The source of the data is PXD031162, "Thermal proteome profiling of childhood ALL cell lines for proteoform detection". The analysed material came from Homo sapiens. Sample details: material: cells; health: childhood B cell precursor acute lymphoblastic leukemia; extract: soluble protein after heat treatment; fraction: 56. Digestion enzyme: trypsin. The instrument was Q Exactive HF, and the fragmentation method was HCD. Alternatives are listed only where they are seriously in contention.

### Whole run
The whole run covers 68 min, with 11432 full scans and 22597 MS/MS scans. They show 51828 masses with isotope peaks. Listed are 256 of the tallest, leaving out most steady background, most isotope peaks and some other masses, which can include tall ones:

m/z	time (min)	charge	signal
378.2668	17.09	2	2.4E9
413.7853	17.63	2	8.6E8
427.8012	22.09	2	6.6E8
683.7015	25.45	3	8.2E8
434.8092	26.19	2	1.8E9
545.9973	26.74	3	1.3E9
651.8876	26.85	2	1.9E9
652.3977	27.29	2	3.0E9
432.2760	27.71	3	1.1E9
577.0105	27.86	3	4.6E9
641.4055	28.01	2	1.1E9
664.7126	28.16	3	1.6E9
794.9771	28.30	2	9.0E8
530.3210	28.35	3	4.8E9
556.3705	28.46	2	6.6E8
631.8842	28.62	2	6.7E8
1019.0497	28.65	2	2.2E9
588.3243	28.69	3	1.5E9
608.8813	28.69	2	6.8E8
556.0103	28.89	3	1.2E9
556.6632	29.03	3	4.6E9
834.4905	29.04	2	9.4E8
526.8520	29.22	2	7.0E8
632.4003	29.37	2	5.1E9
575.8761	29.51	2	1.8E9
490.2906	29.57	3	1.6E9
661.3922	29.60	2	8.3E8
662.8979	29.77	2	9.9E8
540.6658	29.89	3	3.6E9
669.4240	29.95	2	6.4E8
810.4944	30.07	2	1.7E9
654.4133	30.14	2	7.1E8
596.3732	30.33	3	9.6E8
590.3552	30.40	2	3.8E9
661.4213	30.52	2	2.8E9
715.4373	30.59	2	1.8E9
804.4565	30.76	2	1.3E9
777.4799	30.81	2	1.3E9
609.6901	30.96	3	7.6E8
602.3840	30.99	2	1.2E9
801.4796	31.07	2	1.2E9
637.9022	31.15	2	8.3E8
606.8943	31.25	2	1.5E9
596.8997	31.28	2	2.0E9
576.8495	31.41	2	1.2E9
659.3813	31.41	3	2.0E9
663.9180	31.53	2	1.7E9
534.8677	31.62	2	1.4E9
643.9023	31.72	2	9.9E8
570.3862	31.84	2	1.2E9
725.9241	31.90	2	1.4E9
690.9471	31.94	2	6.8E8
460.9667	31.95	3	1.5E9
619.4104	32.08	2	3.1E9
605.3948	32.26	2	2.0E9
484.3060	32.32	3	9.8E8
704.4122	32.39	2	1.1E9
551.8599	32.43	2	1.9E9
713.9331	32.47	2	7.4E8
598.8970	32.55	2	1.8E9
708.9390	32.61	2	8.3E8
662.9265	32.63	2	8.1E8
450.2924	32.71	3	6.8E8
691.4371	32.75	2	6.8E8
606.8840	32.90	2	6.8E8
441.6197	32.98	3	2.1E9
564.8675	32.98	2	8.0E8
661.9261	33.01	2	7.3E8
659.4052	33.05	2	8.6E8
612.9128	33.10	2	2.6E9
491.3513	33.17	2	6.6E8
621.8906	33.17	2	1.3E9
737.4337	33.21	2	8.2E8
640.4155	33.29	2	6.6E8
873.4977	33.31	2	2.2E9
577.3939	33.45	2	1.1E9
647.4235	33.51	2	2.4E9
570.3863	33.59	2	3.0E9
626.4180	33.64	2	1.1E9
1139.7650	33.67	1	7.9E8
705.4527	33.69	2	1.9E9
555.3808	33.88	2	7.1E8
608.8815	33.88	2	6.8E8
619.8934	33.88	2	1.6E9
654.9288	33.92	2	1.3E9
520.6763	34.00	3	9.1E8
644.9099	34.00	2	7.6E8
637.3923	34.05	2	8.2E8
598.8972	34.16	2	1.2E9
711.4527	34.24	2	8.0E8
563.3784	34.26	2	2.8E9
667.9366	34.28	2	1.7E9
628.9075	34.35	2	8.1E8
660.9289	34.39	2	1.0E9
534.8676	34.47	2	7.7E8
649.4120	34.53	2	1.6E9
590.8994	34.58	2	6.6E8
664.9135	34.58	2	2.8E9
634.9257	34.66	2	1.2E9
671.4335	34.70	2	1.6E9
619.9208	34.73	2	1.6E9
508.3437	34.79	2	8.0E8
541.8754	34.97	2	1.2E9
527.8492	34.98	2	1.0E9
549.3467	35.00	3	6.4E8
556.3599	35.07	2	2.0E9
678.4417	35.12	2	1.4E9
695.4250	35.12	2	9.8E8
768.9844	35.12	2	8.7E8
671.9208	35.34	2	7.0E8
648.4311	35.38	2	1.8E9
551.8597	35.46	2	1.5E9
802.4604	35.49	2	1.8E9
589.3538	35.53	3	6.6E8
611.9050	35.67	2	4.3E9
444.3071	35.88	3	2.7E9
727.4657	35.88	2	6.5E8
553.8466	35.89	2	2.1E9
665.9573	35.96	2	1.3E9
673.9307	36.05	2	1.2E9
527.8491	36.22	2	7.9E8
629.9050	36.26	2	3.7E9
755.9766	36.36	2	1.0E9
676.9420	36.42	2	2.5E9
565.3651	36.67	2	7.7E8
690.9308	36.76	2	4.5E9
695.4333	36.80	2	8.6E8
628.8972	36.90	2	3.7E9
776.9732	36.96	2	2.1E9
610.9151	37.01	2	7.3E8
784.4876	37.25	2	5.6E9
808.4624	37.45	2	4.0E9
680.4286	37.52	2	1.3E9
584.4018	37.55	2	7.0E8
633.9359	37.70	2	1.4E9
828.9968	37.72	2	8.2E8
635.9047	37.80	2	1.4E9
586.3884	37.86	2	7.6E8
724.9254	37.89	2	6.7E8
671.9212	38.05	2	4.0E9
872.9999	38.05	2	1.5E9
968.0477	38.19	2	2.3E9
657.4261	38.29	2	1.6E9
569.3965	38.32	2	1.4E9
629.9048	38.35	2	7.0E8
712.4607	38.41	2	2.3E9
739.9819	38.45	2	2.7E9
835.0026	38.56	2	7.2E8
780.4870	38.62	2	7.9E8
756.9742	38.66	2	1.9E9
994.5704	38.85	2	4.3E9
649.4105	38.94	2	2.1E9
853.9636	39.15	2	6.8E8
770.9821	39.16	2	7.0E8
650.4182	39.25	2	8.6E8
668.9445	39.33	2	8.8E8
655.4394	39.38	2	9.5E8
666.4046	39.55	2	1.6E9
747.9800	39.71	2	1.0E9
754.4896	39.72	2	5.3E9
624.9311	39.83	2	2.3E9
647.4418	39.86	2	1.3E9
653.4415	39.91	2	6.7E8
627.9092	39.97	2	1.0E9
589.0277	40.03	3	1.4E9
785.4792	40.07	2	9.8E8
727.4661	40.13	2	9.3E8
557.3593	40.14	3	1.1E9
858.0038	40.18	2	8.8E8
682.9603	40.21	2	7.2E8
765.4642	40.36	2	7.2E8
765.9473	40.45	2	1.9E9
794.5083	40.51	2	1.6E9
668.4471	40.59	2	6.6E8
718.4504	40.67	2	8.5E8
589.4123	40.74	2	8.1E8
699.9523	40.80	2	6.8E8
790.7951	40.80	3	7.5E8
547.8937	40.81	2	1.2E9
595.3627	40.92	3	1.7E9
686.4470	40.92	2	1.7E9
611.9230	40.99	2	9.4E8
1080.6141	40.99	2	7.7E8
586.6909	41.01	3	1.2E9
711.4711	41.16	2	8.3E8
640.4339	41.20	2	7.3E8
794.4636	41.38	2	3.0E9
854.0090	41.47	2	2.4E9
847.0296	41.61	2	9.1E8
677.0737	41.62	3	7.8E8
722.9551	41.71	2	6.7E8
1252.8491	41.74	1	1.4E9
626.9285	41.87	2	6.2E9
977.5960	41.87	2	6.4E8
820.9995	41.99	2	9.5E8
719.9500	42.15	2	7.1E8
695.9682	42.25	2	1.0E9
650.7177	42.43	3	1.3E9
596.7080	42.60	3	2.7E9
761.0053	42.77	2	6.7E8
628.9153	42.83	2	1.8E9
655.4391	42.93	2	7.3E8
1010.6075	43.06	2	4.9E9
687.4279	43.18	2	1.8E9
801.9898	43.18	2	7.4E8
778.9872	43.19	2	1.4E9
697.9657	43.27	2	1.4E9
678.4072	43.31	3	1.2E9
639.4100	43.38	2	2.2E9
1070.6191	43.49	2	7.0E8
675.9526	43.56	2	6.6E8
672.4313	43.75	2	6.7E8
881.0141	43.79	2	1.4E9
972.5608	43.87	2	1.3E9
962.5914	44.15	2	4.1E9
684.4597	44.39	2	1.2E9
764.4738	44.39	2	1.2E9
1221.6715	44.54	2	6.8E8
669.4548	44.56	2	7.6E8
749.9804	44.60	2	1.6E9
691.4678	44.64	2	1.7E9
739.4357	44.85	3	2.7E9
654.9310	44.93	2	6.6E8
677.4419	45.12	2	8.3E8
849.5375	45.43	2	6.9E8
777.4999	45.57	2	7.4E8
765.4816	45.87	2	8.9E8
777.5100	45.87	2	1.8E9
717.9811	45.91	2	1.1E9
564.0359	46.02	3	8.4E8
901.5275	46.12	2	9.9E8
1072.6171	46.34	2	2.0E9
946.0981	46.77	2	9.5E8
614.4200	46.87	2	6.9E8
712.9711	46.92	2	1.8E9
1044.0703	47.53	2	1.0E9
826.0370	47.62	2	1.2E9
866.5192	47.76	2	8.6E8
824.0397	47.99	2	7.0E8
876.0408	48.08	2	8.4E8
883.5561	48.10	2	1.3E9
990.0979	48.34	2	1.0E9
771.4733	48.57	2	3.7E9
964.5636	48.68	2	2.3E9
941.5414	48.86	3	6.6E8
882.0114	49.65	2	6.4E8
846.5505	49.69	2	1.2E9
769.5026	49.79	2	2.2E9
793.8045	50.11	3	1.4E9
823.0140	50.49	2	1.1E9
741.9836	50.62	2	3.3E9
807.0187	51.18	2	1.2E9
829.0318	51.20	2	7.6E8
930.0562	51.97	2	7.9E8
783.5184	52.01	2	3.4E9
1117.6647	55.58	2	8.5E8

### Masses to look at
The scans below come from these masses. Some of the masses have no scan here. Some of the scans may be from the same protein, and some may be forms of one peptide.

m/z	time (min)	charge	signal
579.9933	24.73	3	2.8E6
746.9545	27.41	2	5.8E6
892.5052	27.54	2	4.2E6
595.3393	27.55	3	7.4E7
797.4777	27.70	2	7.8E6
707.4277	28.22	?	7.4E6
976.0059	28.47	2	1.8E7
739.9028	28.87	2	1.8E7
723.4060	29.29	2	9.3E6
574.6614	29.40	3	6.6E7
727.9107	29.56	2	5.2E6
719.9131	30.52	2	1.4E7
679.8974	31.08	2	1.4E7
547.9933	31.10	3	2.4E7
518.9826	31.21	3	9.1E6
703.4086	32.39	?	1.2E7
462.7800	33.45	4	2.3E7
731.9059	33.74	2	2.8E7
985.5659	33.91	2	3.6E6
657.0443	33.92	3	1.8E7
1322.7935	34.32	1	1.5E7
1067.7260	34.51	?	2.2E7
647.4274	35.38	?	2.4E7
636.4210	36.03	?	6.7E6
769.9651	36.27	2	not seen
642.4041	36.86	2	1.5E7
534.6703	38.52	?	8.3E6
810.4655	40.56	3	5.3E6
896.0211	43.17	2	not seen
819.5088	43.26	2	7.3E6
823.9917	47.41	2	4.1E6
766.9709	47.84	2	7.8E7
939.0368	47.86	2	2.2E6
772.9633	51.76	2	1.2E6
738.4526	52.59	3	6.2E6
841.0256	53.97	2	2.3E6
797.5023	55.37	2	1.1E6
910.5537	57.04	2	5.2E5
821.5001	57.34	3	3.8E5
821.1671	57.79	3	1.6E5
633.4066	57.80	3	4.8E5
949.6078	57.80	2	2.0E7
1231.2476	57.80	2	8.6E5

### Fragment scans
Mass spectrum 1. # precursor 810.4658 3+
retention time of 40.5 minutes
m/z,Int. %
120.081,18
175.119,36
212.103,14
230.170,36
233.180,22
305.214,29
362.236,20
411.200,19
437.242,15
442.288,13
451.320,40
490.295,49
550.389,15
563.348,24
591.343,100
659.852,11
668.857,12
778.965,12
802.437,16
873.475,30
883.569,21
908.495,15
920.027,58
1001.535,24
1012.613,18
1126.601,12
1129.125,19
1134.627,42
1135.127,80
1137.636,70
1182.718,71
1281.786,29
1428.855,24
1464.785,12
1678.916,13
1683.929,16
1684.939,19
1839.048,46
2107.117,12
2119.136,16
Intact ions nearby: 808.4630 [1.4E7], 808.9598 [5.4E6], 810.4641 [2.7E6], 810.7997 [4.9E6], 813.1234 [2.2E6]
Plausible peptides:
#1 (tmtpro)-GQTPGGAQFVGLELYK(tmtpro)R (very strong)
Identified fragments: 120.08 immonium F, 175.12 y1, 212.10 int PGG, 305.21 cleaved tag, 362.24 b1, 411.20 int PGGAQ, 442.29 y4²⁺, 490.30 b2, 563.35 y6²⁺, 591.34 b3, 778.97 y10²⁺, 802.44 b6, 873.48 b7, 883.57 y4, 920.03 y14²⁺, 1001.54 b8, 1012.61 y5, 1182.72 y7, 1281.79 y8, 1428.86 y9, 1839.05 y14

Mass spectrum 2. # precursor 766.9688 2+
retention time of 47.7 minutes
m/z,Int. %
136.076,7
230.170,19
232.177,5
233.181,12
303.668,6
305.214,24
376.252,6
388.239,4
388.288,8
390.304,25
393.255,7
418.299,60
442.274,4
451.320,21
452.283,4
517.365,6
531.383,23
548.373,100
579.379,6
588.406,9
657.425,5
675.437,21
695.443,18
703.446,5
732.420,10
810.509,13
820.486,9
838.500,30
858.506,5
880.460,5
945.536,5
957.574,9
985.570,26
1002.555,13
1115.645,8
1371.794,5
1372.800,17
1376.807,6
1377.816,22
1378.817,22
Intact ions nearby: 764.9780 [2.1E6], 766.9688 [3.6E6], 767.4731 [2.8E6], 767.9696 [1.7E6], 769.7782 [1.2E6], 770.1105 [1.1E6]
Plausible peptides:
#1 (tmtpro)-LLGSYFPK(tmtpro) (very strong)
Identified fragments: 136.08 immonium Y, 305.21 cleaved tag, 390.30 a1, 418.30 b1, 451.32 y1, 531.38 b2, 548.37 y2, 588.41 b3, 657.43 b4-H2O, 675.44 b4, 695.44 y3, 810.51 a5, 820.49 b5-H2O, 838.50 b5, 858.51 y4, 945.54 y5, 957.57 a6, 985.57 b6, 1002.56 y6, 1115.65 y7

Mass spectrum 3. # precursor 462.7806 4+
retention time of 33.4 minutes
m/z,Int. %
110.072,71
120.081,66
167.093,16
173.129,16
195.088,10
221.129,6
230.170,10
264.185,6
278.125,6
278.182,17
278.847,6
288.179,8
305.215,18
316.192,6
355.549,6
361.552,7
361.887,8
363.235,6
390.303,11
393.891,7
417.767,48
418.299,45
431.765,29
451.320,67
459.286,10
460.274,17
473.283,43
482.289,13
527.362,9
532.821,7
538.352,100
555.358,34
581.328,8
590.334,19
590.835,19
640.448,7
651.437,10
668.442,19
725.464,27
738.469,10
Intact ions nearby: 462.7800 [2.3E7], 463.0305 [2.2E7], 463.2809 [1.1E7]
Plausible peptides:
#1 (tmtpro)-LHLGHTFSLSK(tmtpro) (very strong)
Identified fragments: 110.07 immonium H, 120.08 immonium F, 167.09 int GH-CO, 195.09 int GH, 278.18 b2²⁺, 288.18 b5³⁺, 305.22 cleaved tag, 363.24 b4²⁺, 390.30 a1, 418.30 b1, 431.77 b5²⁺, 451.32 y1, 473.28 b6-H2O²⁺, 482.29 b6²⁺, 527.36 a2, 538.35 y2, 555.36 b2, 590.33 b8-H2O²⁺, 590.84 y8²⁺, 640.45 a3, 651.44 y3, 668.44 b3, 725.46 b4, 738.47 y4

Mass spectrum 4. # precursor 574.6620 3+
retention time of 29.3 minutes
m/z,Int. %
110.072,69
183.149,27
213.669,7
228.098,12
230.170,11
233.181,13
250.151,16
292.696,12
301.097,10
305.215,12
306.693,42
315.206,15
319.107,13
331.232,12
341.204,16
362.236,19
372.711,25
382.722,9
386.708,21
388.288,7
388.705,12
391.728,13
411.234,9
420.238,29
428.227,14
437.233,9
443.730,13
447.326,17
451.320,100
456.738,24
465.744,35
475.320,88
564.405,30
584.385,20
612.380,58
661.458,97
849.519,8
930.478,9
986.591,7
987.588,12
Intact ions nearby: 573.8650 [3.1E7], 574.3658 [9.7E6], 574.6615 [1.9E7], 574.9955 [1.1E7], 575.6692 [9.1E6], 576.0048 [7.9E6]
Plausible peptides:
#1 (tmtpro)-GLHC(cam)TGMPIK(tmtpro) (very strong)
Identified fragments: 110.07 immonium H, 301.10 int C(cam)TG-H2O, 305.22 cleaved tag, 306.69 b3²⁺, 319.11 int C(cam)TG, 331.23 y3²⁺, 362.24 b1, 386.71 b4²⁺, 428.23 b5-H2O²⁺, 437.23 b5²⁺, 447.33 a2, 451.32 y1, 456.74 b6-H2O²⁺, 465.74 b6²⁺, 475.32 b2, 564.41 y2, 584.39 a3, 612.38 b3, 661.46 y3, 849.52 y5, 930.48 b6

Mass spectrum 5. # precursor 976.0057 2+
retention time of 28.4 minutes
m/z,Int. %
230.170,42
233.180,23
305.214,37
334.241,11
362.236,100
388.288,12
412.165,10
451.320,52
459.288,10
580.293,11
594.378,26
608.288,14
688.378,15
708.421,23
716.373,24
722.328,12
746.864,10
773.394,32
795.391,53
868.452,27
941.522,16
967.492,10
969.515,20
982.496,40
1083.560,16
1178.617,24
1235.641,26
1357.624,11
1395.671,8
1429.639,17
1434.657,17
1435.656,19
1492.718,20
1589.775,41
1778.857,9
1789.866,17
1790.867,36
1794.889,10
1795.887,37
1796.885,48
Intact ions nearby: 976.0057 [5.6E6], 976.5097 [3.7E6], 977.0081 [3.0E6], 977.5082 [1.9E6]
Plausible peptides:
#1 (tmtpro)-GPPC(cam)GPVNC(cam)NE(me)K(tmtpro) (strong)
Identified fragments: 305.21 cleaved tag, 334.24 a1, 362.24 b1, 412.17 int PPC(cam)G, 451.32 y1, 459.29 b2, 594.38 y2, 608.29 int PPC(cam)GPV, 688.38 a4, 708.42 y3, 716.37 b4, 746.86 y10²⁺, 773.39 b5, 795.39 y11²⁺, 868.45 y4, 941.52 a7, 967.49 precursor-NH3²⁺, 969.52 b7, 982.50 y5, 1083.56 b8, 1178.62 y7, 1235.64 y8, 1357.62 b10, 1395.67 y9, 1492.72 y10, 1589.78 y11

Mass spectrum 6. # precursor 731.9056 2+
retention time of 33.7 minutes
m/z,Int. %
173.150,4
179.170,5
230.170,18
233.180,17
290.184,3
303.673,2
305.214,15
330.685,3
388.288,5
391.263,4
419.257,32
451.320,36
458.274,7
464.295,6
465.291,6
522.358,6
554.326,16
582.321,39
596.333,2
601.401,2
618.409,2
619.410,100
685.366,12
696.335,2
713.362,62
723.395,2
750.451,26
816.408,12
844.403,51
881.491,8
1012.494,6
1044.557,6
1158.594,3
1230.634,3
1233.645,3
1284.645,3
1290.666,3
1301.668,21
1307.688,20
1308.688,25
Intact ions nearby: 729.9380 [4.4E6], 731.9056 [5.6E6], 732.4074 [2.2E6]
Plausible peptides:
#1 (tmtpro)-NYMMPAK(tmtpro) (very strong)
Identified fragments: 305.21 cleaved tag, 391.26 a1, 419.26 b1, 451.32 y1, 522.36 y2, 554.33 a2, 582.32 b2, 601.40 y3-H2O, 619.41 y3, 685.37 a3, 696.34 b3-NH3, 713.36 b3, 723.40 precursor-NH3²⁺, 750.45 y4, 816.41 a4, 844.40 b4, 881.49 y5, 1012.49 b6, 1044.56 y6

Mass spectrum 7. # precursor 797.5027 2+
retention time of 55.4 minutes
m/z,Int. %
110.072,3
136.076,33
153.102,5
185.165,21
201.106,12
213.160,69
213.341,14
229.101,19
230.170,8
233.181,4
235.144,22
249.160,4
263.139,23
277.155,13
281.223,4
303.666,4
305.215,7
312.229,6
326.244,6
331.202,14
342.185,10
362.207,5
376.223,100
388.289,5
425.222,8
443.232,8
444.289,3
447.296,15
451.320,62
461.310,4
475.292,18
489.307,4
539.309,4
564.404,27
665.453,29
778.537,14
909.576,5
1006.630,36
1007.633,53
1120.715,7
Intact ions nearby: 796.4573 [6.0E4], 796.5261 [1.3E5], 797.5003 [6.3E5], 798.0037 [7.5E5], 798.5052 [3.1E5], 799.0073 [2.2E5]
Plausible peptides:
#1 VIYVLPMLTIK(tmtpro) (very strong)
Identified fragments: 136.08 immonium Y, 185.17 a2, 201.11 int PM-CO, 213.16 b2, 229.10 int PM, 235.14 int YV-CO, 249.16 int IY-CO, 263.14 int YV, 277.16 int IY, 305.22 cleaved tag, 342.19 int LPM, 376.22 b3, 443.23 int PMLT, 447.30 a4, 451.32 y1, 475.29 b4, 489.31 int IYVL, 564.40 y2, 665.45 y3, 778.54 y4, 909.58 y5, 1006.63 y6

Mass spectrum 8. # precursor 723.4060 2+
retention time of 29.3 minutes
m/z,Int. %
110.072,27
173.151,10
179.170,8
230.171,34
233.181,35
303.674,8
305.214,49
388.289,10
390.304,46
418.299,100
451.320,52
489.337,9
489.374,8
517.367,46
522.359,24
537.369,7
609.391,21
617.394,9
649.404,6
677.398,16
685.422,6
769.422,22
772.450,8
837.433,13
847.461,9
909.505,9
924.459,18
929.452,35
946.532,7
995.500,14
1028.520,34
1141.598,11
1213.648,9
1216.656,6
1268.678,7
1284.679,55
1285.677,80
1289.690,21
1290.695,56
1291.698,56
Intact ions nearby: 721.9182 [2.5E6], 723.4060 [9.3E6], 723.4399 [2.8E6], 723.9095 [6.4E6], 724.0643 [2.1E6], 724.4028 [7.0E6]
Plausible peptides:
#1 (tmtpro)-LVC(cam)C(cam)SAK(tmtpro) (very strong)
Identified fragments: 305.21 cleaved tag, 390.30 a1, 418.30 b1, 451.32 y1, 489.37 a2, 517.37 b2, 522.36 y2, 609.39 y3, 649.40 a3, 677.40 b3, 769.42 y4, 837.43 b4, 924.46 b5, 929.45 y5, 995.50 b6, 1028.52 y6

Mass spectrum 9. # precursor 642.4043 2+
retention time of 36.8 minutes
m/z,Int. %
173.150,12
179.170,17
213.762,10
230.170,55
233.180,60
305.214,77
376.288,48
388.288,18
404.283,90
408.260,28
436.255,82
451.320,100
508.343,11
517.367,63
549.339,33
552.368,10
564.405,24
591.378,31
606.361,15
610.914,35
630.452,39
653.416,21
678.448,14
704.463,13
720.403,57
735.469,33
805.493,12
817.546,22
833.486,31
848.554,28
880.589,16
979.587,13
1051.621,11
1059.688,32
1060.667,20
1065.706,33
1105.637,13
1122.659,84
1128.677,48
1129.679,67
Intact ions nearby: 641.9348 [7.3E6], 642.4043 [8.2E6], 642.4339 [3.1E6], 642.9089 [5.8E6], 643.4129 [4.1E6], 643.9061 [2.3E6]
Plausible peptides:
#1 (tmtpro)-MLGGLGK(tmtpro) (very strong)
Identified fragments: 305.21 cleaved tag, 408.26 a1, 436.26 b1, 451.32 y1, 508.34 y2, 549.34 b2, 606.36 b3, 678.45 y4, 735.47 y5, 805.49 a6, 833.49 b6, 848.55 y6

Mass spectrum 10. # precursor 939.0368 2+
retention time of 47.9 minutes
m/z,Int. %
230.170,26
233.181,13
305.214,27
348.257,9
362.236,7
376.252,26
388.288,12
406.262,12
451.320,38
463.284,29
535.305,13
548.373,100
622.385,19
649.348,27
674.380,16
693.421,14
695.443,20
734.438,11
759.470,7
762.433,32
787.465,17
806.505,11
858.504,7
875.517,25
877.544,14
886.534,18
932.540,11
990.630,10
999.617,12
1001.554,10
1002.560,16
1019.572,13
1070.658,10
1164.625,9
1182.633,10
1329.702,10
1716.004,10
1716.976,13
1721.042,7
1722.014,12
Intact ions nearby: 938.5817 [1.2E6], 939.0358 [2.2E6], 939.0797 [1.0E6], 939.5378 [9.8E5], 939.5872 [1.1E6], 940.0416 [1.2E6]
Against scan 2, the neutral mass is about 344.14 Da heavier. Shared peaks include that scan's y1, y2, y3, y4 and y6. Moved by the same mass: scan 2's b1 to 762.43 (b4 here), b2 to 875.52 (b5 here), b3 to 932.54 (b6 here), b4 to 1019.57 (b7 here), b5 to 1182.63 (b8 here).
Plausible peptides:
#1 (tmtpro)-TENLLGSYFPK(tmtpro) (very strong)
Identified fragments: 305.21 cleaved tag, 406.26 b1, 451.32 y1, 535.31 b2, 548.37 y2, 649.35 b3, 695.44 y3, 734.44 a4, 762.43 b4, 858.50 y4, 875.52 b5, 932.54 b6, 1001.55 b7-H2O, 1002.56 y6, 1019.57 b7, 1164.63 b8-H2O, 1182.63 b8, 1329.70 b9

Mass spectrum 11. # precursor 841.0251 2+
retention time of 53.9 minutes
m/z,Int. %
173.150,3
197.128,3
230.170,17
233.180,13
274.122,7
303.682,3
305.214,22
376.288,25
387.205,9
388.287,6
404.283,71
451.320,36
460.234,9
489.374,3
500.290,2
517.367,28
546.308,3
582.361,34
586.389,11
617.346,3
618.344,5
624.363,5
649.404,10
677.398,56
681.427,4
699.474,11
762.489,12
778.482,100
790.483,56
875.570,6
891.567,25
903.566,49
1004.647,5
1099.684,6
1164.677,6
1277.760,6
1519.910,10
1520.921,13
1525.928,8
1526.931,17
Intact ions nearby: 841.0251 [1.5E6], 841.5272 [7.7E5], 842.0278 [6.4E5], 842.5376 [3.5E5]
Plausible peptides:
#1 (tmtpro)-VLC(cam)ILPVMK(tmtpro) (very strong)
Identified fragments: 197.13 int PV, 274.12 int LC(cam), 305.21 cleaved tag, 376.29 a1, 387.21 int LC(cam)I, 404.28 b1, 451.32 y1, 489.37 a2, 500.29 int LC(cam)IL, 517.37 b2, 582.36 y2, 649.40 a3, 677.40 b3, 681.43 y3, 762.49 a4, 778.48 y4, 790.48 b4, 875.57 a5, 891.57 y5, 903.57 b5, 1004.65 y6, 1099.68 b7, 1164.68 y7, 1277.76 y8

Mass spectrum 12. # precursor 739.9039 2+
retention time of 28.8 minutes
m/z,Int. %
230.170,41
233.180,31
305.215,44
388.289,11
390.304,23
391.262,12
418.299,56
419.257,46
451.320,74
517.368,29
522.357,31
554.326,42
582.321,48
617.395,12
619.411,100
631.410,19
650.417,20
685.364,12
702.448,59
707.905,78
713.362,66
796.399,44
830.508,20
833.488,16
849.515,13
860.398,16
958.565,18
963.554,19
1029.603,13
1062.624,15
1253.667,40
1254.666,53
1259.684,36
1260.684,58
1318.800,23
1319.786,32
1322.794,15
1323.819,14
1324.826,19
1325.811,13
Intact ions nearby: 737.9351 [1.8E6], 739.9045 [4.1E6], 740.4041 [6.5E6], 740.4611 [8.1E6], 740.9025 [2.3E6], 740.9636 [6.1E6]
Against scan 6, the neutral mass is about 16.00 Da heavier. Recurring here: that scan's b1, b2, b3, y1, y2 and y3. Shifted by that mass: scan 6's b4 to 860.40.
Plausible peptides:
#1 (tmtpro)-NYMM(ox)PAK(tmtpro) (very strong)
Identified fragments: 305.22 cleaved tag, 391.26 a1, 419.26 b1, 451.32 y1, 522.36 y2, 554.33 a2, 582.32 b2, 619.41 y3, 685.36 a3, 702.45 y4-CH4SO, 707.91 precursor-CH4SO²⁺, 713.36 b3, 796.40 b4-CH4SO, 833.49 y5-CH4SO, 860.40 b4

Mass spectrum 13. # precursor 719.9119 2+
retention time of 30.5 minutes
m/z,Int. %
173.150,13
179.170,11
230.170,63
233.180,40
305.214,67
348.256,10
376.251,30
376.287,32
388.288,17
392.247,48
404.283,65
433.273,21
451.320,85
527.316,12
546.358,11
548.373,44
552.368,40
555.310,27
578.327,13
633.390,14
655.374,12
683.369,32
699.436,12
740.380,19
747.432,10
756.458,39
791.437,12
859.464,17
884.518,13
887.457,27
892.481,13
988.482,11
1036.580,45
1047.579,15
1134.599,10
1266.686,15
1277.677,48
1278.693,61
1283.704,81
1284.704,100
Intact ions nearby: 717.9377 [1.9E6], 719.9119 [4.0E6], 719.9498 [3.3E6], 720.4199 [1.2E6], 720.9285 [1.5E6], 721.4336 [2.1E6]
Plausible peptides:
#1 (tmtpro)-SYQGFTK(tmtpro) (very strong)
Identified fragments: 305.21 cleaved tag, 392.25 b1, 451.32 y1, 527.32 a2, 552.37 y2, 555.31 b2, 655.37 a3, 683.37 b3, 699.44 y3, 756.46 y4, 859.46 a5, 884.52 y5, 887.46 b5, 1047.58 y6

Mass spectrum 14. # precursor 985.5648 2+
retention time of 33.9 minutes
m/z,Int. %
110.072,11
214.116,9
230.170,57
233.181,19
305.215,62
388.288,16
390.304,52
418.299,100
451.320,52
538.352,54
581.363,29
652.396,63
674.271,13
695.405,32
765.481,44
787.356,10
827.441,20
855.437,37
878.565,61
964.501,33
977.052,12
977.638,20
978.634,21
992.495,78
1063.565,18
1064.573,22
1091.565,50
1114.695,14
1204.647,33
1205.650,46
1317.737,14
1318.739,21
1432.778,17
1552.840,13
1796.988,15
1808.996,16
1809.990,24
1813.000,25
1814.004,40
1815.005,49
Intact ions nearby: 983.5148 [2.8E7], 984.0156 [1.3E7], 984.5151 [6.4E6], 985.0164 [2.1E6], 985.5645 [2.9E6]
Plausible peptides:
#1 (tmtpro)-IYNC(cam)HVLLNSK(tmtpro) via the M+1 peak (very strong)
Identified fragments: 110.07 immonium H, 305.22 cleaved tag, 390.30 a1, 418.30 b1, 451.32 y1, 538.35 y2, 581.36 b2, 652.40 y3, 695.41 b3, 765.48 y4, 827.44 a4, 855.44 b4, 878.57 y5, 964.50 a5, 977.64 y6, 978.63 y6 13C, 992.50 b5, 1063.57 a6, 1064.57 a6 13C, 1091.57 b6, 1114.70 y7, 1204.65 b7, 1205.65 b7 13C, 1317.74 b8, 1318.74 b8 13C

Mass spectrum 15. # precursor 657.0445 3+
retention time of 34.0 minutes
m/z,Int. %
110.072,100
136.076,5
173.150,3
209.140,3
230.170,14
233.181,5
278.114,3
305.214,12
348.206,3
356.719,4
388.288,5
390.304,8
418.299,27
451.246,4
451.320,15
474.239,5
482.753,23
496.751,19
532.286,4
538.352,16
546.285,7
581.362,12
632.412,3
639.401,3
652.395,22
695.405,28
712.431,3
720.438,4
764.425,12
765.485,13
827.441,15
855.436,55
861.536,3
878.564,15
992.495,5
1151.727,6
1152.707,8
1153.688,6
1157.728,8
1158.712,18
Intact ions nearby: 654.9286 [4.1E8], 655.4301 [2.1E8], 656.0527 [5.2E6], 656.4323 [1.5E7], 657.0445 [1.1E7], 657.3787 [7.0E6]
Plausible peptides:
#1 (tmtpro)-IYNC(cam)HVLLNSK(tmtpro) (very strong)
Identified fragments: 110.07 immonium H, 136.08 immonium Y, 278.11 int YN, 305.21 cleaved tag, 390.30 a1, 418.30 b1, 451.32 y1, 496.75 b5²⁺, 538.35 y2, 546.29 b6²⁺, 581.36 b2, 652.40 y3, 695.41 b3, 765.49 y4, 827.44 a4, 855.44 b4, 861.54 y5-NH3, 878.56 y5, 992.50 b5

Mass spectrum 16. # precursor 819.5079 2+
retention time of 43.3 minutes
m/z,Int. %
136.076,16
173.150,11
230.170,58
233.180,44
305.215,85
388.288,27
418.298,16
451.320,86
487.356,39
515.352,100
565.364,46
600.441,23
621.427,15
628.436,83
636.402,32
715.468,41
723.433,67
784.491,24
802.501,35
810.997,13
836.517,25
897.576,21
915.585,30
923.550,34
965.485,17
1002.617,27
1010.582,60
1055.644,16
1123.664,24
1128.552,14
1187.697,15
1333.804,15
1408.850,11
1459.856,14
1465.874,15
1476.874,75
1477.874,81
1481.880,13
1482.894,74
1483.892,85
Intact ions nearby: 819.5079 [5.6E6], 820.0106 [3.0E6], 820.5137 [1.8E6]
Plausible peptides:
#1 (tmtpro)-PLLSSLSANK(tmtpro) (very strong)
Identified fragments: 305.22 cleaved tag, 451.32 y1, 487.36 a2, 515.35 b2, 565.36 y2, 600.44 a3, 628.44 b3, 636.40 y3, 715.47 b4, 723.43 y4, 784.49 b5-H2O, 802.50 b5, 811.00 precursor-NH3²⁺, 836.52 y5, 897.58 b6-H2O, 915.59 b6, 923.55 y6, 1002.62 b7, 1010.58 y7, 1055.64 b8-H2O, 1123.66 y8, 1187.70 b9

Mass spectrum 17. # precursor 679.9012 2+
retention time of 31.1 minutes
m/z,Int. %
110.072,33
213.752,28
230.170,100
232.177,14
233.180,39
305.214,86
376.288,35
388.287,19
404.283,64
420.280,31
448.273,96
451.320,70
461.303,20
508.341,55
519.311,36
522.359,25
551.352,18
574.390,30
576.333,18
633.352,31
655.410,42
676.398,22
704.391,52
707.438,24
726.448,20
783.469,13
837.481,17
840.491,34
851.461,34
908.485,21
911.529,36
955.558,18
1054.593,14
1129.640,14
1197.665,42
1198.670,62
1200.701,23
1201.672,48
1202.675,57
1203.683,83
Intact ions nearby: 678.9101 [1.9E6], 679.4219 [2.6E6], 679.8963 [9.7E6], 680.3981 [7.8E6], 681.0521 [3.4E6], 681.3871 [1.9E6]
Plausible peptides:
#1 (tmtpro)-E(me)AGGAFGK(tmtpro) (strong)
Identified fragments: 305.21 cleaved tag, 420.28 a1, 448.27 b1, 451.32 y1, 508.34 y2, 519.31 b2, 576.33 b3, 633.35 b4, 655.41 y3, 676.40 a5, 704.39 b5, 726.45 y4, 783.47 y5, 840.49 y6, 851.46 b6, 908.49 b7, 911.53 y7

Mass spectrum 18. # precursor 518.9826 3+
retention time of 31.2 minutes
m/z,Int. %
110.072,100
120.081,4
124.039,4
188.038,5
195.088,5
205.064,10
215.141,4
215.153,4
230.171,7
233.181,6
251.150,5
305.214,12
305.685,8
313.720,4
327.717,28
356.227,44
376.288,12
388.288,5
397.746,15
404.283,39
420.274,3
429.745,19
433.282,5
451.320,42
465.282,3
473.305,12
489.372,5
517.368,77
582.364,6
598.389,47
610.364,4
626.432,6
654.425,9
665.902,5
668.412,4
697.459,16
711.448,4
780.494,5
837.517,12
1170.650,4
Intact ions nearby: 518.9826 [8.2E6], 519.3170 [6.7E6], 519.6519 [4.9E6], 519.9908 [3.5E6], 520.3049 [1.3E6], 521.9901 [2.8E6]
Plausible peptides:
#1 (tmtpro)-VLHGM(ox)VFK(tmtpro) (very strong)
Identified fragments: 110.07 immonium H, 120.08 immonium F, 195.09 int HG, 205.06 int GM(ox), 251.15 int LH, 305.21 cleaved tag, 327.72 b3²⁺, 356.23 b4²⁺, 376.29 a1, 404.28 b1, 429.75 b5²⁺, 451.32 y1, 489.37 a2, 517.37 b2, 598.39 y2, 626.43 a3, 654.43 b3, 697.46 y3, 711.45 b4, 780.49 y4-CH4SO, 837.52 y5-CH4SO

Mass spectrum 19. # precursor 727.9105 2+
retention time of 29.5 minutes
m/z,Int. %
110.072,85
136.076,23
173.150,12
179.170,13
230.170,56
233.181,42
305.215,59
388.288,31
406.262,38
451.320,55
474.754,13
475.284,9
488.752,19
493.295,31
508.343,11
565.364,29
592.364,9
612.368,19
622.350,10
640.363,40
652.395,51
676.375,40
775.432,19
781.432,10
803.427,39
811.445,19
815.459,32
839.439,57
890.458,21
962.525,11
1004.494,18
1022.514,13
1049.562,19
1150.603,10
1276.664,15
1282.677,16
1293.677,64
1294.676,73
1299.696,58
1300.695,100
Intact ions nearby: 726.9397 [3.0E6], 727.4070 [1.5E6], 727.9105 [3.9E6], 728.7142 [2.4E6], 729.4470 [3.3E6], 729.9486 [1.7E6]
Plausible peptides:
#1 (tmtpro)-TSFYSNK(tmtpro) (very strong)
Identified fragments: 136.08 immonium Y, 305.22 cleaved tag, 406.26 b1, 451.32 y1, 475.28 b2-H2O, 493.30 b2, 565.36 y2, 612.37 a3, 622.35 b3-H2O, 640.36 b3, 652.40 y3, 775.43 a4, 803.43 b4, 815.46 y4, 890.46 b5, 962.53 y5, 1004.49 b6, 1049.56 y6

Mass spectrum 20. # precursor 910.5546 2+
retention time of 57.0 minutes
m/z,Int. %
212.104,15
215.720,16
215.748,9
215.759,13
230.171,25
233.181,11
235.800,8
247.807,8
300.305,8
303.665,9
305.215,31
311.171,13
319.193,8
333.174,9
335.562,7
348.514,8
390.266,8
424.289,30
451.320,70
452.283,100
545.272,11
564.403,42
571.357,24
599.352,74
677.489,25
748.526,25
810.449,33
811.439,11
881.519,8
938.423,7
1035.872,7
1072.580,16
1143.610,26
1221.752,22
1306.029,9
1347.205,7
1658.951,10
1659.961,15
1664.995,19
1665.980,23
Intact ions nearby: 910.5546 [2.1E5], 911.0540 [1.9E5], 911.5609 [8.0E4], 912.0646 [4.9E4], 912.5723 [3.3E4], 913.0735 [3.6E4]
Plausible peptides:
#1 (tmtpro)-FFPNVYALLK(tmtpro) (very strong)
Identified fragments: 212.10 int PN, 305.22 cleaved tag, 311.17 int PNV, 424.29 a1, 451.32 y1, 452.28 b1, 545.27 int PNVYA, 564.40 y2, 571.36 a2, 599.35 b2, 677.49 y3, 748.53 y4, 810.45 b4, 1072.58 b6, 1143.61 b7, 1221.75 y8

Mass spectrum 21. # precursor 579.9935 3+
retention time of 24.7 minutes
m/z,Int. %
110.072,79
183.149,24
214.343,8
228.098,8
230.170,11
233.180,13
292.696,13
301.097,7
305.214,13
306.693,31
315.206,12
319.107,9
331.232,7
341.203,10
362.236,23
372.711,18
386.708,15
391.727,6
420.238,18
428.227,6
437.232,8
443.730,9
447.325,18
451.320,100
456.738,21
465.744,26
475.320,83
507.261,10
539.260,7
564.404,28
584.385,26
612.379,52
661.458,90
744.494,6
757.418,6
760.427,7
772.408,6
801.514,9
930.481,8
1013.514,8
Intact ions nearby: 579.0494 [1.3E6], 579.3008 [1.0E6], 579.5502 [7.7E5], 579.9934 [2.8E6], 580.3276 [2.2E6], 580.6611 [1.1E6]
Against scan 4, this peptide measures about 15.99 Da heavier. Shared peaks include that scan's b4²⁺, b5²⁺, b6, b6²⁺, y1, y2, y3 and y3²⁺.
Plausible peptides:
#1 (tmtpro)-GLHC(cam)TGM(ox)PIK(tmtpro) (very strong)
Identified fragments: 110.07 immonium H, 301.10 int C(cam)TG-H2O, 305.21 cleaved tag, 306.69 b3²⁺, 319.11 int C(cam)TG, 331.23 y3²⁺, 362.24 b1, 386.71 b4²⁺, 428.23 b5-H2O²⁺, 437.23 b5²⁺, 447.33 a2, 451.32 y1, 456.74 b6-H2O²⁺, 465.74 b6²⁺, 475.32 b2, 539.26 b7²⁺, 564.40 y2, 584.39 a3, 612.38 b3, 661.46 y3, 744.49 y4-CH4SO, 772.41 b4, 801.51 y5-CH4SO, 930.48 b6, 1013.51 b7-CH4SO

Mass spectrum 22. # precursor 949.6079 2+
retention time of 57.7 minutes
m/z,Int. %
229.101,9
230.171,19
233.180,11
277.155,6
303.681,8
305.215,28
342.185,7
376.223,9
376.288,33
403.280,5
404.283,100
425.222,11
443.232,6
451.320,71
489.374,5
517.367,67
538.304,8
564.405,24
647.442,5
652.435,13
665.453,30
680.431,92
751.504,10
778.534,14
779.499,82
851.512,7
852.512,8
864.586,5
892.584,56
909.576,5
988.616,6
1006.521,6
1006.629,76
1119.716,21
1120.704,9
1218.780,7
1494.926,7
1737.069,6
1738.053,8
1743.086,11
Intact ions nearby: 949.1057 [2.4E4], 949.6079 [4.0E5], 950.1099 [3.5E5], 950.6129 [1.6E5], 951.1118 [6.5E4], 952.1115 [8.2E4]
Compared with scan 7, the neutral mass is about 304.21 Da heavier. The peaks in common include that scan's y1, y2, y3, y4, y5 and y6. Moved by the same mass: that scan's b2 to 517.37, b3 to 680.43, b4 to 779.50.
Plausible peptides:
#1 (tmtpro)-VIYVLPMLTIK(tmtpro) (very strong)
Identified fragments: 229.10 int PM, 277.16 int IY, 305.22 cleaved tag, 342.19 int LPM, 376.22 int IYV, 376.29 a1, 404.28 b1, 443.23 int PMLT, 451.32 y1, 489.37 a2, 517.37 b2, 564.41 y2, 647.44 y3-H2O, 652.44 a3, 665.45 y3, 680.43 b3, 751.50 a4, 778.53 y4, 779.50 b4, 864.59 a5, 892.58 b5, 909.58 y5, 988.62 y6-H2O, 1006.63 y6, 1119.72 y7, 1218.78 y8, 1494.93 y10

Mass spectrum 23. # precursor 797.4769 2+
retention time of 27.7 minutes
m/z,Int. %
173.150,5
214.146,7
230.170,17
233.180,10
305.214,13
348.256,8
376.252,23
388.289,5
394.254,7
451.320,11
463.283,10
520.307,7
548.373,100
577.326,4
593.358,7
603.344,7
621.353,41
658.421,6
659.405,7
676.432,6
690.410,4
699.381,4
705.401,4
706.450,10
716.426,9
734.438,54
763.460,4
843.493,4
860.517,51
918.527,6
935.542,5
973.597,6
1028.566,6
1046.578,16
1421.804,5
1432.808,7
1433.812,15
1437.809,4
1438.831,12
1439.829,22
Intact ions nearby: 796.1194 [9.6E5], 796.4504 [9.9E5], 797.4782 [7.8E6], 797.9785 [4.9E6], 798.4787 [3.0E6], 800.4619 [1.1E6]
Plausible peptides:
#1 (tmtpro)-ASGTLPSQPK(tmtpro) (very strong)
Identified fragments: 305.21 cleaved tag, 348.26 a1, 376.25 b1, 451.32 y1, 463.28 b2, 520.31 b3, 548.37 y2, 593.36 a4, 603.34 b4-H2O, 621.35 b4, 658.42 y3-H2O, 659.41 y3-NH3, 676.43 y3, 716.43 b5-H2O, 734.44 b5, 763.46 y4, 843.49 y5-NH3, 860.52 y5, 918.53 b7, 973.60 y6, 1028.57 b8-H2O, 1046.58 b8

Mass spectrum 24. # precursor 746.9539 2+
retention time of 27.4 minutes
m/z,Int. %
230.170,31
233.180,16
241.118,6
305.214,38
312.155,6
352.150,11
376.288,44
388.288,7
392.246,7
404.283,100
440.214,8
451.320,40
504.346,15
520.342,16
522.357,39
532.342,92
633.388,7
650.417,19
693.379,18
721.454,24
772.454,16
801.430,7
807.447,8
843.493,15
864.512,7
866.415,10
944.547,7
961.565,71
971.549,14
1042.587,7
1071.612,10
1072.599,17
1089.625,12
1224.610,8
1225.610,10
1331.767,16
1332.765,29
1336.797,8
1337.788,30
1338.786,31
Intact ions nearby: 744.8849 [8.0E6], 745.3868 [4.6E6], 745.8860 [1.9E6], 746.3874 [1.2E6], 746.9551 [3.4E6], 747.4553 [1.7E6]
Plausible peptides:
#1 (tmtpro)-VQPE(me)AQAK(tmtpro) (strong)
Identified fragments: 241.12 int PE(me), 305.21 cleaved tag, 312.16 int PE(me)A, 376.29 a1, 404.28 b1, 440.21 int QPE(me)A, 451.32 y1, 504.35 a2, 522.36 y2, 532.34 b2, 633.39 y3-NH3, 650.42 y3, 721.45 y4, 772.45 b4, 843.49 b5, 864.51 y5, 944.55 y6-NH3, 961.57 y6, 971.55 b6, 1042.59 b7, 1071.61 y7-H2O, 1072.60 y7-NH3, 1089.63 y7

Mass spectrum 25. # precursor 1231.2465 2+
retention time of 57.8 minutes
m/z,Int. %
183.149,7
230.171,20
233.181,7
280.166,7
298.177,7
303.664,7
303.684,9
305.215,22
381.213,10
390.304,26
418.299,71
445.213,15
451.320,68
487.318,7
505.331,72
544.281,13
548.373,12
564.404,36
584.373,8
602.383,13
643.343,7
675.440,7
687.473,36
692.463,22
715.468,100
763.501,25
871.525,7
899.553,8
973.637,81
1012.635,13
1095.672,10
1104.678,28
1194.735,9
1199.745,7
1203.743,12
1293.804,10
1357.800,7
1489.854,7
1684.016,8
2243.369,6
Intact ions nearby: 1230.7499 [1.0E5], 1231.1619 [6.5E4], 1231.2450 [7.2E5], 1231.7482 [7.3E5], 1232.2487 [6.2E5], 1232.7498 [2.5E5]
Plausible peptides:
#1 (tmtpro)-LSPLPSLM(ox)VVMPLAQIK(tmtpro) (very strong)
Identified fragments: 280.17 int SPL-H2O, 298.18 int SPL, 305.22 cleaved tag, 390.30 a1, 418.30 b1, 445.21 int PSLM(ox), 451.32 y1, 487.32 b2-H2O, 505.33 b2, 544.28 int PSLM(ox)V, 564.40 y2, 584.37 b3-H2O, 602.38 b3, 675.44 y3-NH3, 687.47 a4, 692.46 y3, 715.47 b4, 763.50 y4, 899.55 b6, 973.64 y6, 1012.64 b7, 1095.67 b8-CH4SO, 1104.68 y7, 1194.74 b9-CH4SO, 1203.74 y8, 1293.80 b10-CH4SO, 1357.80 b10

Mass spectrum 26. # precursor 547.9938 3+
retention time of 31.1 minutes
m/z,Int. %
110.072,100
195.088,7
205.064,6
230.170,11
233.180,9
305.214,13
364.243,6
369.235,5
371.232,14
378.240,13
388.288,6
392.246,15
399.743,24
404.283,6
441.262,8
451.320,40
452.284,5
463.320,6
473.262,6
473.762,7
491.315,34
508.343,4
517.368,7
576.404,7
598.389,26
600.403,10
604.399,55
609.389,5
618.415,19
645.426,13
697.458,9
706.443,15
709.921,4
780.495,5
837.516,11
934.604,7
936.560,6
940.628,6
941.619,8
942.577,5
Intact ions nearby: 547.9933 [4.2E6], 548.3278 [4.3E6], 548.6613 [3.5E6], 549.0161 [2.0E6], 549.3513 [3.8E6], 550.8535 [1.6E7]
Against scan 18, the neutral mass is about 87.03 Da heavier. Recurring here: that scan's y1, y2 and y3. Moved by the same mass, divided by the ion's charge: scan 18's b1 to 491.32 (b2 here), b2 to 604.40 (b3 here), b3²⁺ to 371.23 (b4²⁺ here), b4²⁺ to 399.74 (b5²⁺ here), b5²⁺ to 473.26 (b6²⁺ here).
Plausible peptides:
#1 (tmtpro)-SVLHGM(ox)VFK(tmtpro) (very strong)
Identified fragments: 110.07 immonium H, 195.09 int HG, 205.06 int GM(ox), 305.21 cleaved tag, 371.23 b4²⁺, 392.25 b1, 399.74 b5²⁺, 451.32 y1, 463.32 a2, 473.26 b6²⁺, 491.32 b2, 576.40 a3, 598.39 y2, 604.40 b3, 697.46 y3, 780.50 y4-CH4SO, 837.52 y5-CH4SO

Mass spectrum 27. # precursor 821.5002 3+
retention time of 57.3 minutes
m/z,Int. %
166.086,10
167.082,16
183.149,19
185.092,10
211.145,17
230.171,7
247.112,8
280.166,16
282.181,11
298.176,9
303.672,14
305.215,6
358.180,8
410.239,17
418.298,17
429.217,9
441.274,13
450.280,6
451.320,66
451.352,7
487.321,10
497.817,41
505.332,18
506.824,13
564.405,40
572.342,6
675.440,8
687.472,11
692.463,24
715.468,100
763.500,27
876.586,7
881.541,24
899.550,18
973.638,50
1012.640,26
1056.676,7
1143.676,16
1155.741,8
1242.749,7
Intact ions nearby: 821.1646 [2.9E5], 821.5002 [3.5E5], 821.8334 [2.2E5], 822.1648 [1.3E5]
Plausible peptides:
#1 (tmtpro)-LSPLPSLMVVM(ox)PLAQIK(tmtpro) via the M+1 peak (very strong)
Identified fragments: 167.08 int SP-H2O, 183.15 int PL-CO, 185.09 int SP, 211.15 int PL, 247.11 int VM(ox), 280.17 int SPL-H2O, 282.18 int PLA, 298.18 int SPL, 305.22 cleaved tag, 358.18 int M(ox)PL, 410.24 int PLAQ, 418.30 b1, 429.22 int PSLM, 451.32 y1, 487.32 y6²⁺, 505.33 b2, 564.41 y2, 675.44 y3-NH3, 687.47 a4, 692.46 y3, 715.47 b4, 763.50 y4, 876.59 y5, 881.54 b6-H2O, 899.55 b6, 973.64 y6, 1012.64 b7, 1056.68 y7-CH4SO, 1143.68 b8, 1155.74 y8-CH4SO, 1242.75 b9

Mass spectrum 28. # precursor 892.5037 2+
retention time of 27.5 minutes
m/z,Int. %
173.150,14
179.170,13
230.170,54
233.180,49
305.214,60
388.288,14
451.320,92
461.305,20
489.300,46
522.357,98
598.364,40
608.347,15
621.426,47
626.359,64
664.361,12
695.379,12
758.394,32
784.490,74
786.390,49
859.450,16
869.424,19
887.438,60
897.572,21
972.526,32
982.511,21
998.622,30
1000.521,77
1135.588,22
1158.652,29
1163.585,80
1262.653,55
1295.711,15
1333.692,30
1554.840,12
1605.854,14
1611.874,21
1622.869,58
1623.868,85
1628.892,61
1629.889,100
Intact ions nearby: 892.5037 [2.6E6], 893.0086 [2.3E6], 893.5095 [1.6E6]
Plausible peptides:
#1 (tmtpro)-PSHC(cam)TIYVAK(tmtpro) (very strong)
Identified fragments: 305.21 cleaved tag, 451.32 y1, 461.31 a2, 489.30 b2, 522.36 y2, 598.36 a3, 608.35 b3-H2O, 621.43 y3, 626.36 b3, 758.39 a4, 784.49 y4, 786.39 b4, 869.42 b5-H2O, 887.44 b5, 897.57 y5, 972.53 a6, 982.51 b6-H2O, 998.62 y6, 1000.52 b6, 1135.59 a7, 1158.65 y7, 1163.59 b7, 1262.65 b8, 1295.71 y8, 1333.69 b9

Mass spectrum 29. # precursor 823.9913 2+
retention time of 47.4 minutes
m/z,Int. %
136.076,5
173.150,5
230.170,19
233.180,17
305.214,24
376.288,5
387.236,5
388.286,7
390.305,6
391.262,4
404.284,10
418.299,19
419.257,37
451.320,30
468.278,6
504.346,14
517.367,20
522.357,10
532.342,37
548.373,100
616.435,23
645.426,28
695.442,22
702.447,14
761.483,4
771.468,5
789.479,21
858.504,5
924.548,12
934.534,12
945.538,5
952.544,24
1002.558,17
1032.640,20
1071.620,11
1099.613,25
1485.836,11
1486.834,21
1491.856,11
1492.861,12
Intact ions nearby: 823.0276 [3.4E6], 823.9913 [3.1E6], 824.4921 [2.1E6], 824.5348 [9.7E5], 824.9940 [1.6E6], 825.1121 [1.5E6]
Against scan 2, the neutral mass is about 114.05 Da heavier. Shared peaks include scan 2's y1, y2, y3, y4, y5 and y6. Moved by the same mass: that scan's b1 to 532.34 (b2 here), b2 to 645.43 (b3 here), b3 to 702.45 (b4 here), b4 to 789.48 (b5 here), b5 to 952.54 (b6 here).
Plausible peptides:
#1 (tmtpro)-NLLGSYFPK(tmtpro) (very strong)
Identified fragments: 136.08 immonium Y, 305.21 cleaved tag, 391.26 a1, 419.26 b1, 451.32 y1, 504.35 a2, 532.34 b2, 548.37 y2, 645.43 b3, 695.44 y3, 702.45 b4, 761.48 a5, 771.47 b5-H2O, 789.48 b5, 858.50 y4, 924.55 a6, 934.53 b6-H2O, 945.54 y5, 952.54 b6, 1002.56 y6, 1071.62 a7, 1099.61 b7

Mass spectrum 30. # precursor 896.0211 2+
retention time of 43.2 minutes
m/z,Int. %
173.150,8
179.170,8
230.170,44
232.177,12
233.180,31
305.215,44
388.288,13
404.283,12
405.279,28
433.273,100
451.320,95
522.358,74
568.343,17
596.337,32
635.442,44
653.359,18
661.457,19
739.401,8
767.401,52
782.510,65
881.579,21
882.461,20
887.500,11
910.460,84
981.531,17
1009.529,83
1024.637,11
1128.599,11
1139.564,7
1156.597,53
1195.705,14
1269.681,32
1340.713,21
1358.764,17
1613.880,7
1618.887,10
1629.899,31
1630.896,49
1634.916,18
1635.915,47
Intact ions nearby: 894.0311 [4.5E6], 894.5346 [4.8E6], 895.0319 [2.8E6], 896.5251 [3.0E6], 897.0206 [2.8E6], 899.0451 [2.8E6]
Plausible peptides:
#1 (tmtpro)-QYGNE(me)VFLAK(tmtpro) (strong)
Identified fragments: 305.22 cleaved tag, 405.28 a1, 433.27 b1, 451.32 y1, 522.36 y2, 568.34 a2, 596.34 b2, 635.44 y3, 653.36 b3, 767.40 b4, 782.51 y4, 881.58 y5, 882.46 a5, 887.50 precursor-NH3²⁺, 910.46 b5, 981.53 a6, 1009.53 b6, 1024.64 y6, 1128.60 a7, 1139.56 b7-NH3, 1156.60 b7, 1195.71 y8, 1269.68 b8, 1340.71 b9, 1358.76 y9

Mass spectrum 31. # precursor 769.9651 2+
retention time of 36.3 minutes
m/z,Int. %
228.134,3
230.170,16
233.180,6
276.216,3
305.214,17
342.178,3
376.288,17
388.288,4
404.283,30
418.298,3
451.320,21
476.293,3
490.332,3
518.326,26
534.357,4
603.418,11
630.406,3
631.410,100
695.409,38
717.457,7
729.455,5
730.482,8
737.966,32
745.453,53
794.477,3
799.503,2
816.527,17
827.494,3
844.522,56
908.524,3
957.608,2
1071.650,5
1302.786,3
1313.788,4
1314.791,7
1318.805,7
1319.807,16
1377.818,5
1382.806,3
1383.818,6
Plausible peptides:
#1 (tmtpro)-VNINVPM(ox)K(tmtpro) (very strong)
Identified fragments: 228.13 int NI, 305.21 cleaved tag, 342.18 int NIN, 376.29 a1, 404.28 b1, 451.32 y1, 490.33 a2, 518.33 b2, 534.36 y2-CH4SO, 603.42 a3, 631.41 b3, 695.41 y3, 717.46 a4, 730.48 y4-CH4SO, 737.97 precursor-CH4SO²⁺, 745.45 b4, 794.48 y4, 816.53 a5, 827.49 b5-NH3, 844.52 b5, 908.52 y5, 957.61 y6-CH4SO, 1071.65 y7-CH4SO

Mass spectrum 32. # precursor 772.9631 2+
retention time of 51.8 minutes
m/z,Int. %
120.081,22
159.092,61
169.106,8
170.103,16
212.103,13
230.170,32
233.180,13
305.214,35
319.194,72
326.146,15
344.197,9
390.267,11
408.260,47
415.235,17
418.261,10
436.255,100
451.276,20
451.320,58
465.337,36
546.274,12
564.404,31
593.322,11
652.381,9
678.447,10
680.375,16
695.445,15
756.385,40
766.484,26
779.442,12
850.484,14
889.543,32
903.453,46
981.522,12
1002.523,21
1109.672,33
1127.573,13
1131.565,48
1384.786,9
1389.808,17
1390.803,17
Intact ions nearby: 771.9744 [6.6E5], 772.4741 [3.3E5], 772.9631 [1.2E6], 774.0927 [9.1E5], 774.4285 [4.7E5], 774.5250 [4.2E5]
Plausible peptides:
#1 (tmtpro)-MPFVAMIK(tmtpro) (very strong)
Identified fragments: 120.08 immonium F, 305.21 cleaved tag, 344.20 int PFV, 408.26 a1, 415.24 int PFVA, 436.26 b1, 451.32 y1, 546.27 int PFVAM, 564.40 y2, 652.38 a3, 680.38 b3, 695.45 y3, 766.48 y4, 779.44 b4, 850.48 b5, 981.52 b6, 1109.67 y7

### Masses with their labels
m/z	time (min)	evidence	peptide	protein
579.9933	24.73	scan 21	(tmtpro)-GLHC(cam)TGM(ox)PIK(tmtpro)	LARS1
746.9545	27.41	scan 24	(tmtpro)-VQPE(me)AQAK(tmtpro)	PSME1
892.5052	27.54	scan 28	(tmtpro)-PSHC(cam)TIYVAK(tmtpro)	LARS1
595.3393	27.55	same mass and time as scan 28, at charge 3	(tmtpro)-PSHC(cam)TIYVAK(tmtpro)	LARS1
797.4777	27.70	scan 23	(tmtpro)-ASGTLPSQPK(tmtpro)	EIF4ENIF1
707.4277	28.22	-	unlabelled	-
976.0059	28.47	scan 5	(tmtpro)-GPPC(cam)GPVNC(cam)NE(me)K(tmtpro)	PSME1
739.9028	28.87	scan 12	(tmtpro)-NYMM(ox)PAK(tmtpro)	LARS1
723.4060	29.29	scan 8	(tmtpro)-LVC(cam)C(cam)SAK(tmtpro)	CCT8
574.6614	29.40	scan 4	(tmtpro)-GLHC(cam)TGMPIK(tmtpro)	LARS1
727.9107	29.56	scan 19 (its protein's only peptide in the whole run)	(tmtpro)-TSFYSNK(tmtpro)	SMC5 (rests on one peptide)
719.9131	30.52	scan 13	(tmtpro)-SYQGFTK(tmtpro)	LARS1
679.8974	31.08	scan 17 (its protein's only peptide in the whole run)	(tmtpro)-E(me)AGGAFGK(tmtpro)	ATP5IF1 (rests on one peptide)
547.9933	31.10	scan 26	(tmtpro)-SVLHGM(ox)VFK(tmtpro)	CCT8
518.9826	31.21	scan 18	(tmtpro)-VLHGM(ox)VFK(tmtpro)	CCT8
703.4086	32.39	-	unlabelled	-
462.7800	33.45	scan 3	(tmtpro)-LHLGHTFSLSK(tmtpro)	LARS1
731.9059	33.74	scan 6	(tmtpro)-NYMMPAK(tmtpro)	LARS1
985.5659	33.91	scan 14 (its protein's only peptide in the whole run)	(tmtpro)-IYNC(cam)HVLLNSK(tmtpro) via the M+1 peak	NIT1 (rests on one peptide)
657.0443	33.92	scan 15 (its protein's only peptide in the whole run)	(tmtpro)-IYNC(cam)HVLLNSK(tmtpro)	NIT1 (rests on one peptide)
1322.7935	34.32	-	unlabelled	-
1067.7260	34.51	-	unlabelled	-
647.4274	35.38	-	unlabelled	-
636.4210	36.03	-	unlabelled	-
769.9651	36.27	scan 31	(tmtpro)-VNINVPM(ox)K(tmtpro)	CUL1
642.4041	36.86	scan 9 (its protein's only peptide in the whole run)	(tmtpro)-MLGGLGK(tmtpro)	FAM25A (rests on one peptide)
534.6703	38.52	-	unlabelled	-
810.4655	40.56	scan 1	(tmtpro)-GQTPGGAQFVGLELYK(tmtpro)R	CUL1
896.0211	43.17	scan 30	(tmtpro)-QYGNE(me)VFLAK(tmtpro)	CCT8
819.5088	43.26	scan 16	(tmtpro)-PLLSSLSANK(tmtpro)	EIF4ENIF1
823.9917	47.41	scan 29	(tmtpro)-NLLGSYFPK(tmtpro)	PSME1
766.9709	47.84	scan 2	(tmtpro)-LLGSYFPK(tmtpro)	PSME1
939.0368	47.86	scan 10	(tmtpro)-TENLLGSYFPK(tmtpro)	PSME1
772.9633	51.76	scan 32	(tmtpro)-MPFVAMIK(tmtpro)	LARS1
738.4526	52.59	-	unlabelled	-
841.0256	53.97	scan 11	(tmtpro)-VLC(cam)ILPVMK(tmtpro)	THAP12
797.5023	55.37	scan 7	VIYVLPMLTIK(tmtpro)	LARS1
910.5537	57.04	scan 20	(tmtpro)-FFPNVYALLK(tmtpro)	THAP12
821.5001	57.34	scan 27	(tmtpro)-LSPLPSLMVVM(ox)PLAQIK(tmtpro) via the M+1 peak	BCAS3
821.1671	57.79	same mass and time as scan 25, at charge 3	(tmtpro)-LSPLPSLM(ox)VVMPLAQIK(tmtpro)	BCAS3
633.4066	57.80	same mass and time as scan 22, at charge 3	(tmtpro)-VIYVLPMLTIK(tmtpro)	LARS1
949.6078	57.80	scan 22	(tmtpro)-VIYVLPMLTIK(tmtpro)	LARS1
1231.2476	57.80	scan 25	(tmtpro)-LSPLPSLM(ox)VVMPLAQIK(tmtpro)	BCAS3

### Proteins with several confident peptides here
- Scans 1 and 31: 2 peptides of Cullin-1 (CUL1, Q13616). These scans cover residues 75-91 and 682-689 of its 776 residues.
- Scans 2, 5, 10, 24 and 29: 5 peptides of Proteasome activator complex subunit 1 (PSME1, Q06323). These scans cover residues 6-13, 25-35 and 98-109 of its 249 residues.
- Scans 3, 4, 6, 7, 12, 13, 21, 22, 28 and 32: 7 peptides of Leucine--tRNA ligase, cytoplasmic (LARS1, Q9P2J5). These scans cover residues 59-69, 89-98, 335-341, 371-381, 915-921, 933-942 and 990-997 of its 1176 residues.
- Scans 8, 18, 26 and 30: 4 peptides of T-complex protein 1 subunit theta (CCT8, P50990). These scans cover residues 146-152, 172-181 and 216-224 of its 548 residues.
- Scans 11 and 20: 2 peptides of 52 kDa repressor of the inhibitor of the protein kinase (THAP12, O43422). These scans cover residues 673-691 of its 761 residues.
- Scans 16 and 23: 2 peptides of Eukaryotic translation initiation factor 4E transporter (EIF4ENIF1, Q9NRA8). These scans cover residues 411-420 and 493-502 of its 985 residues.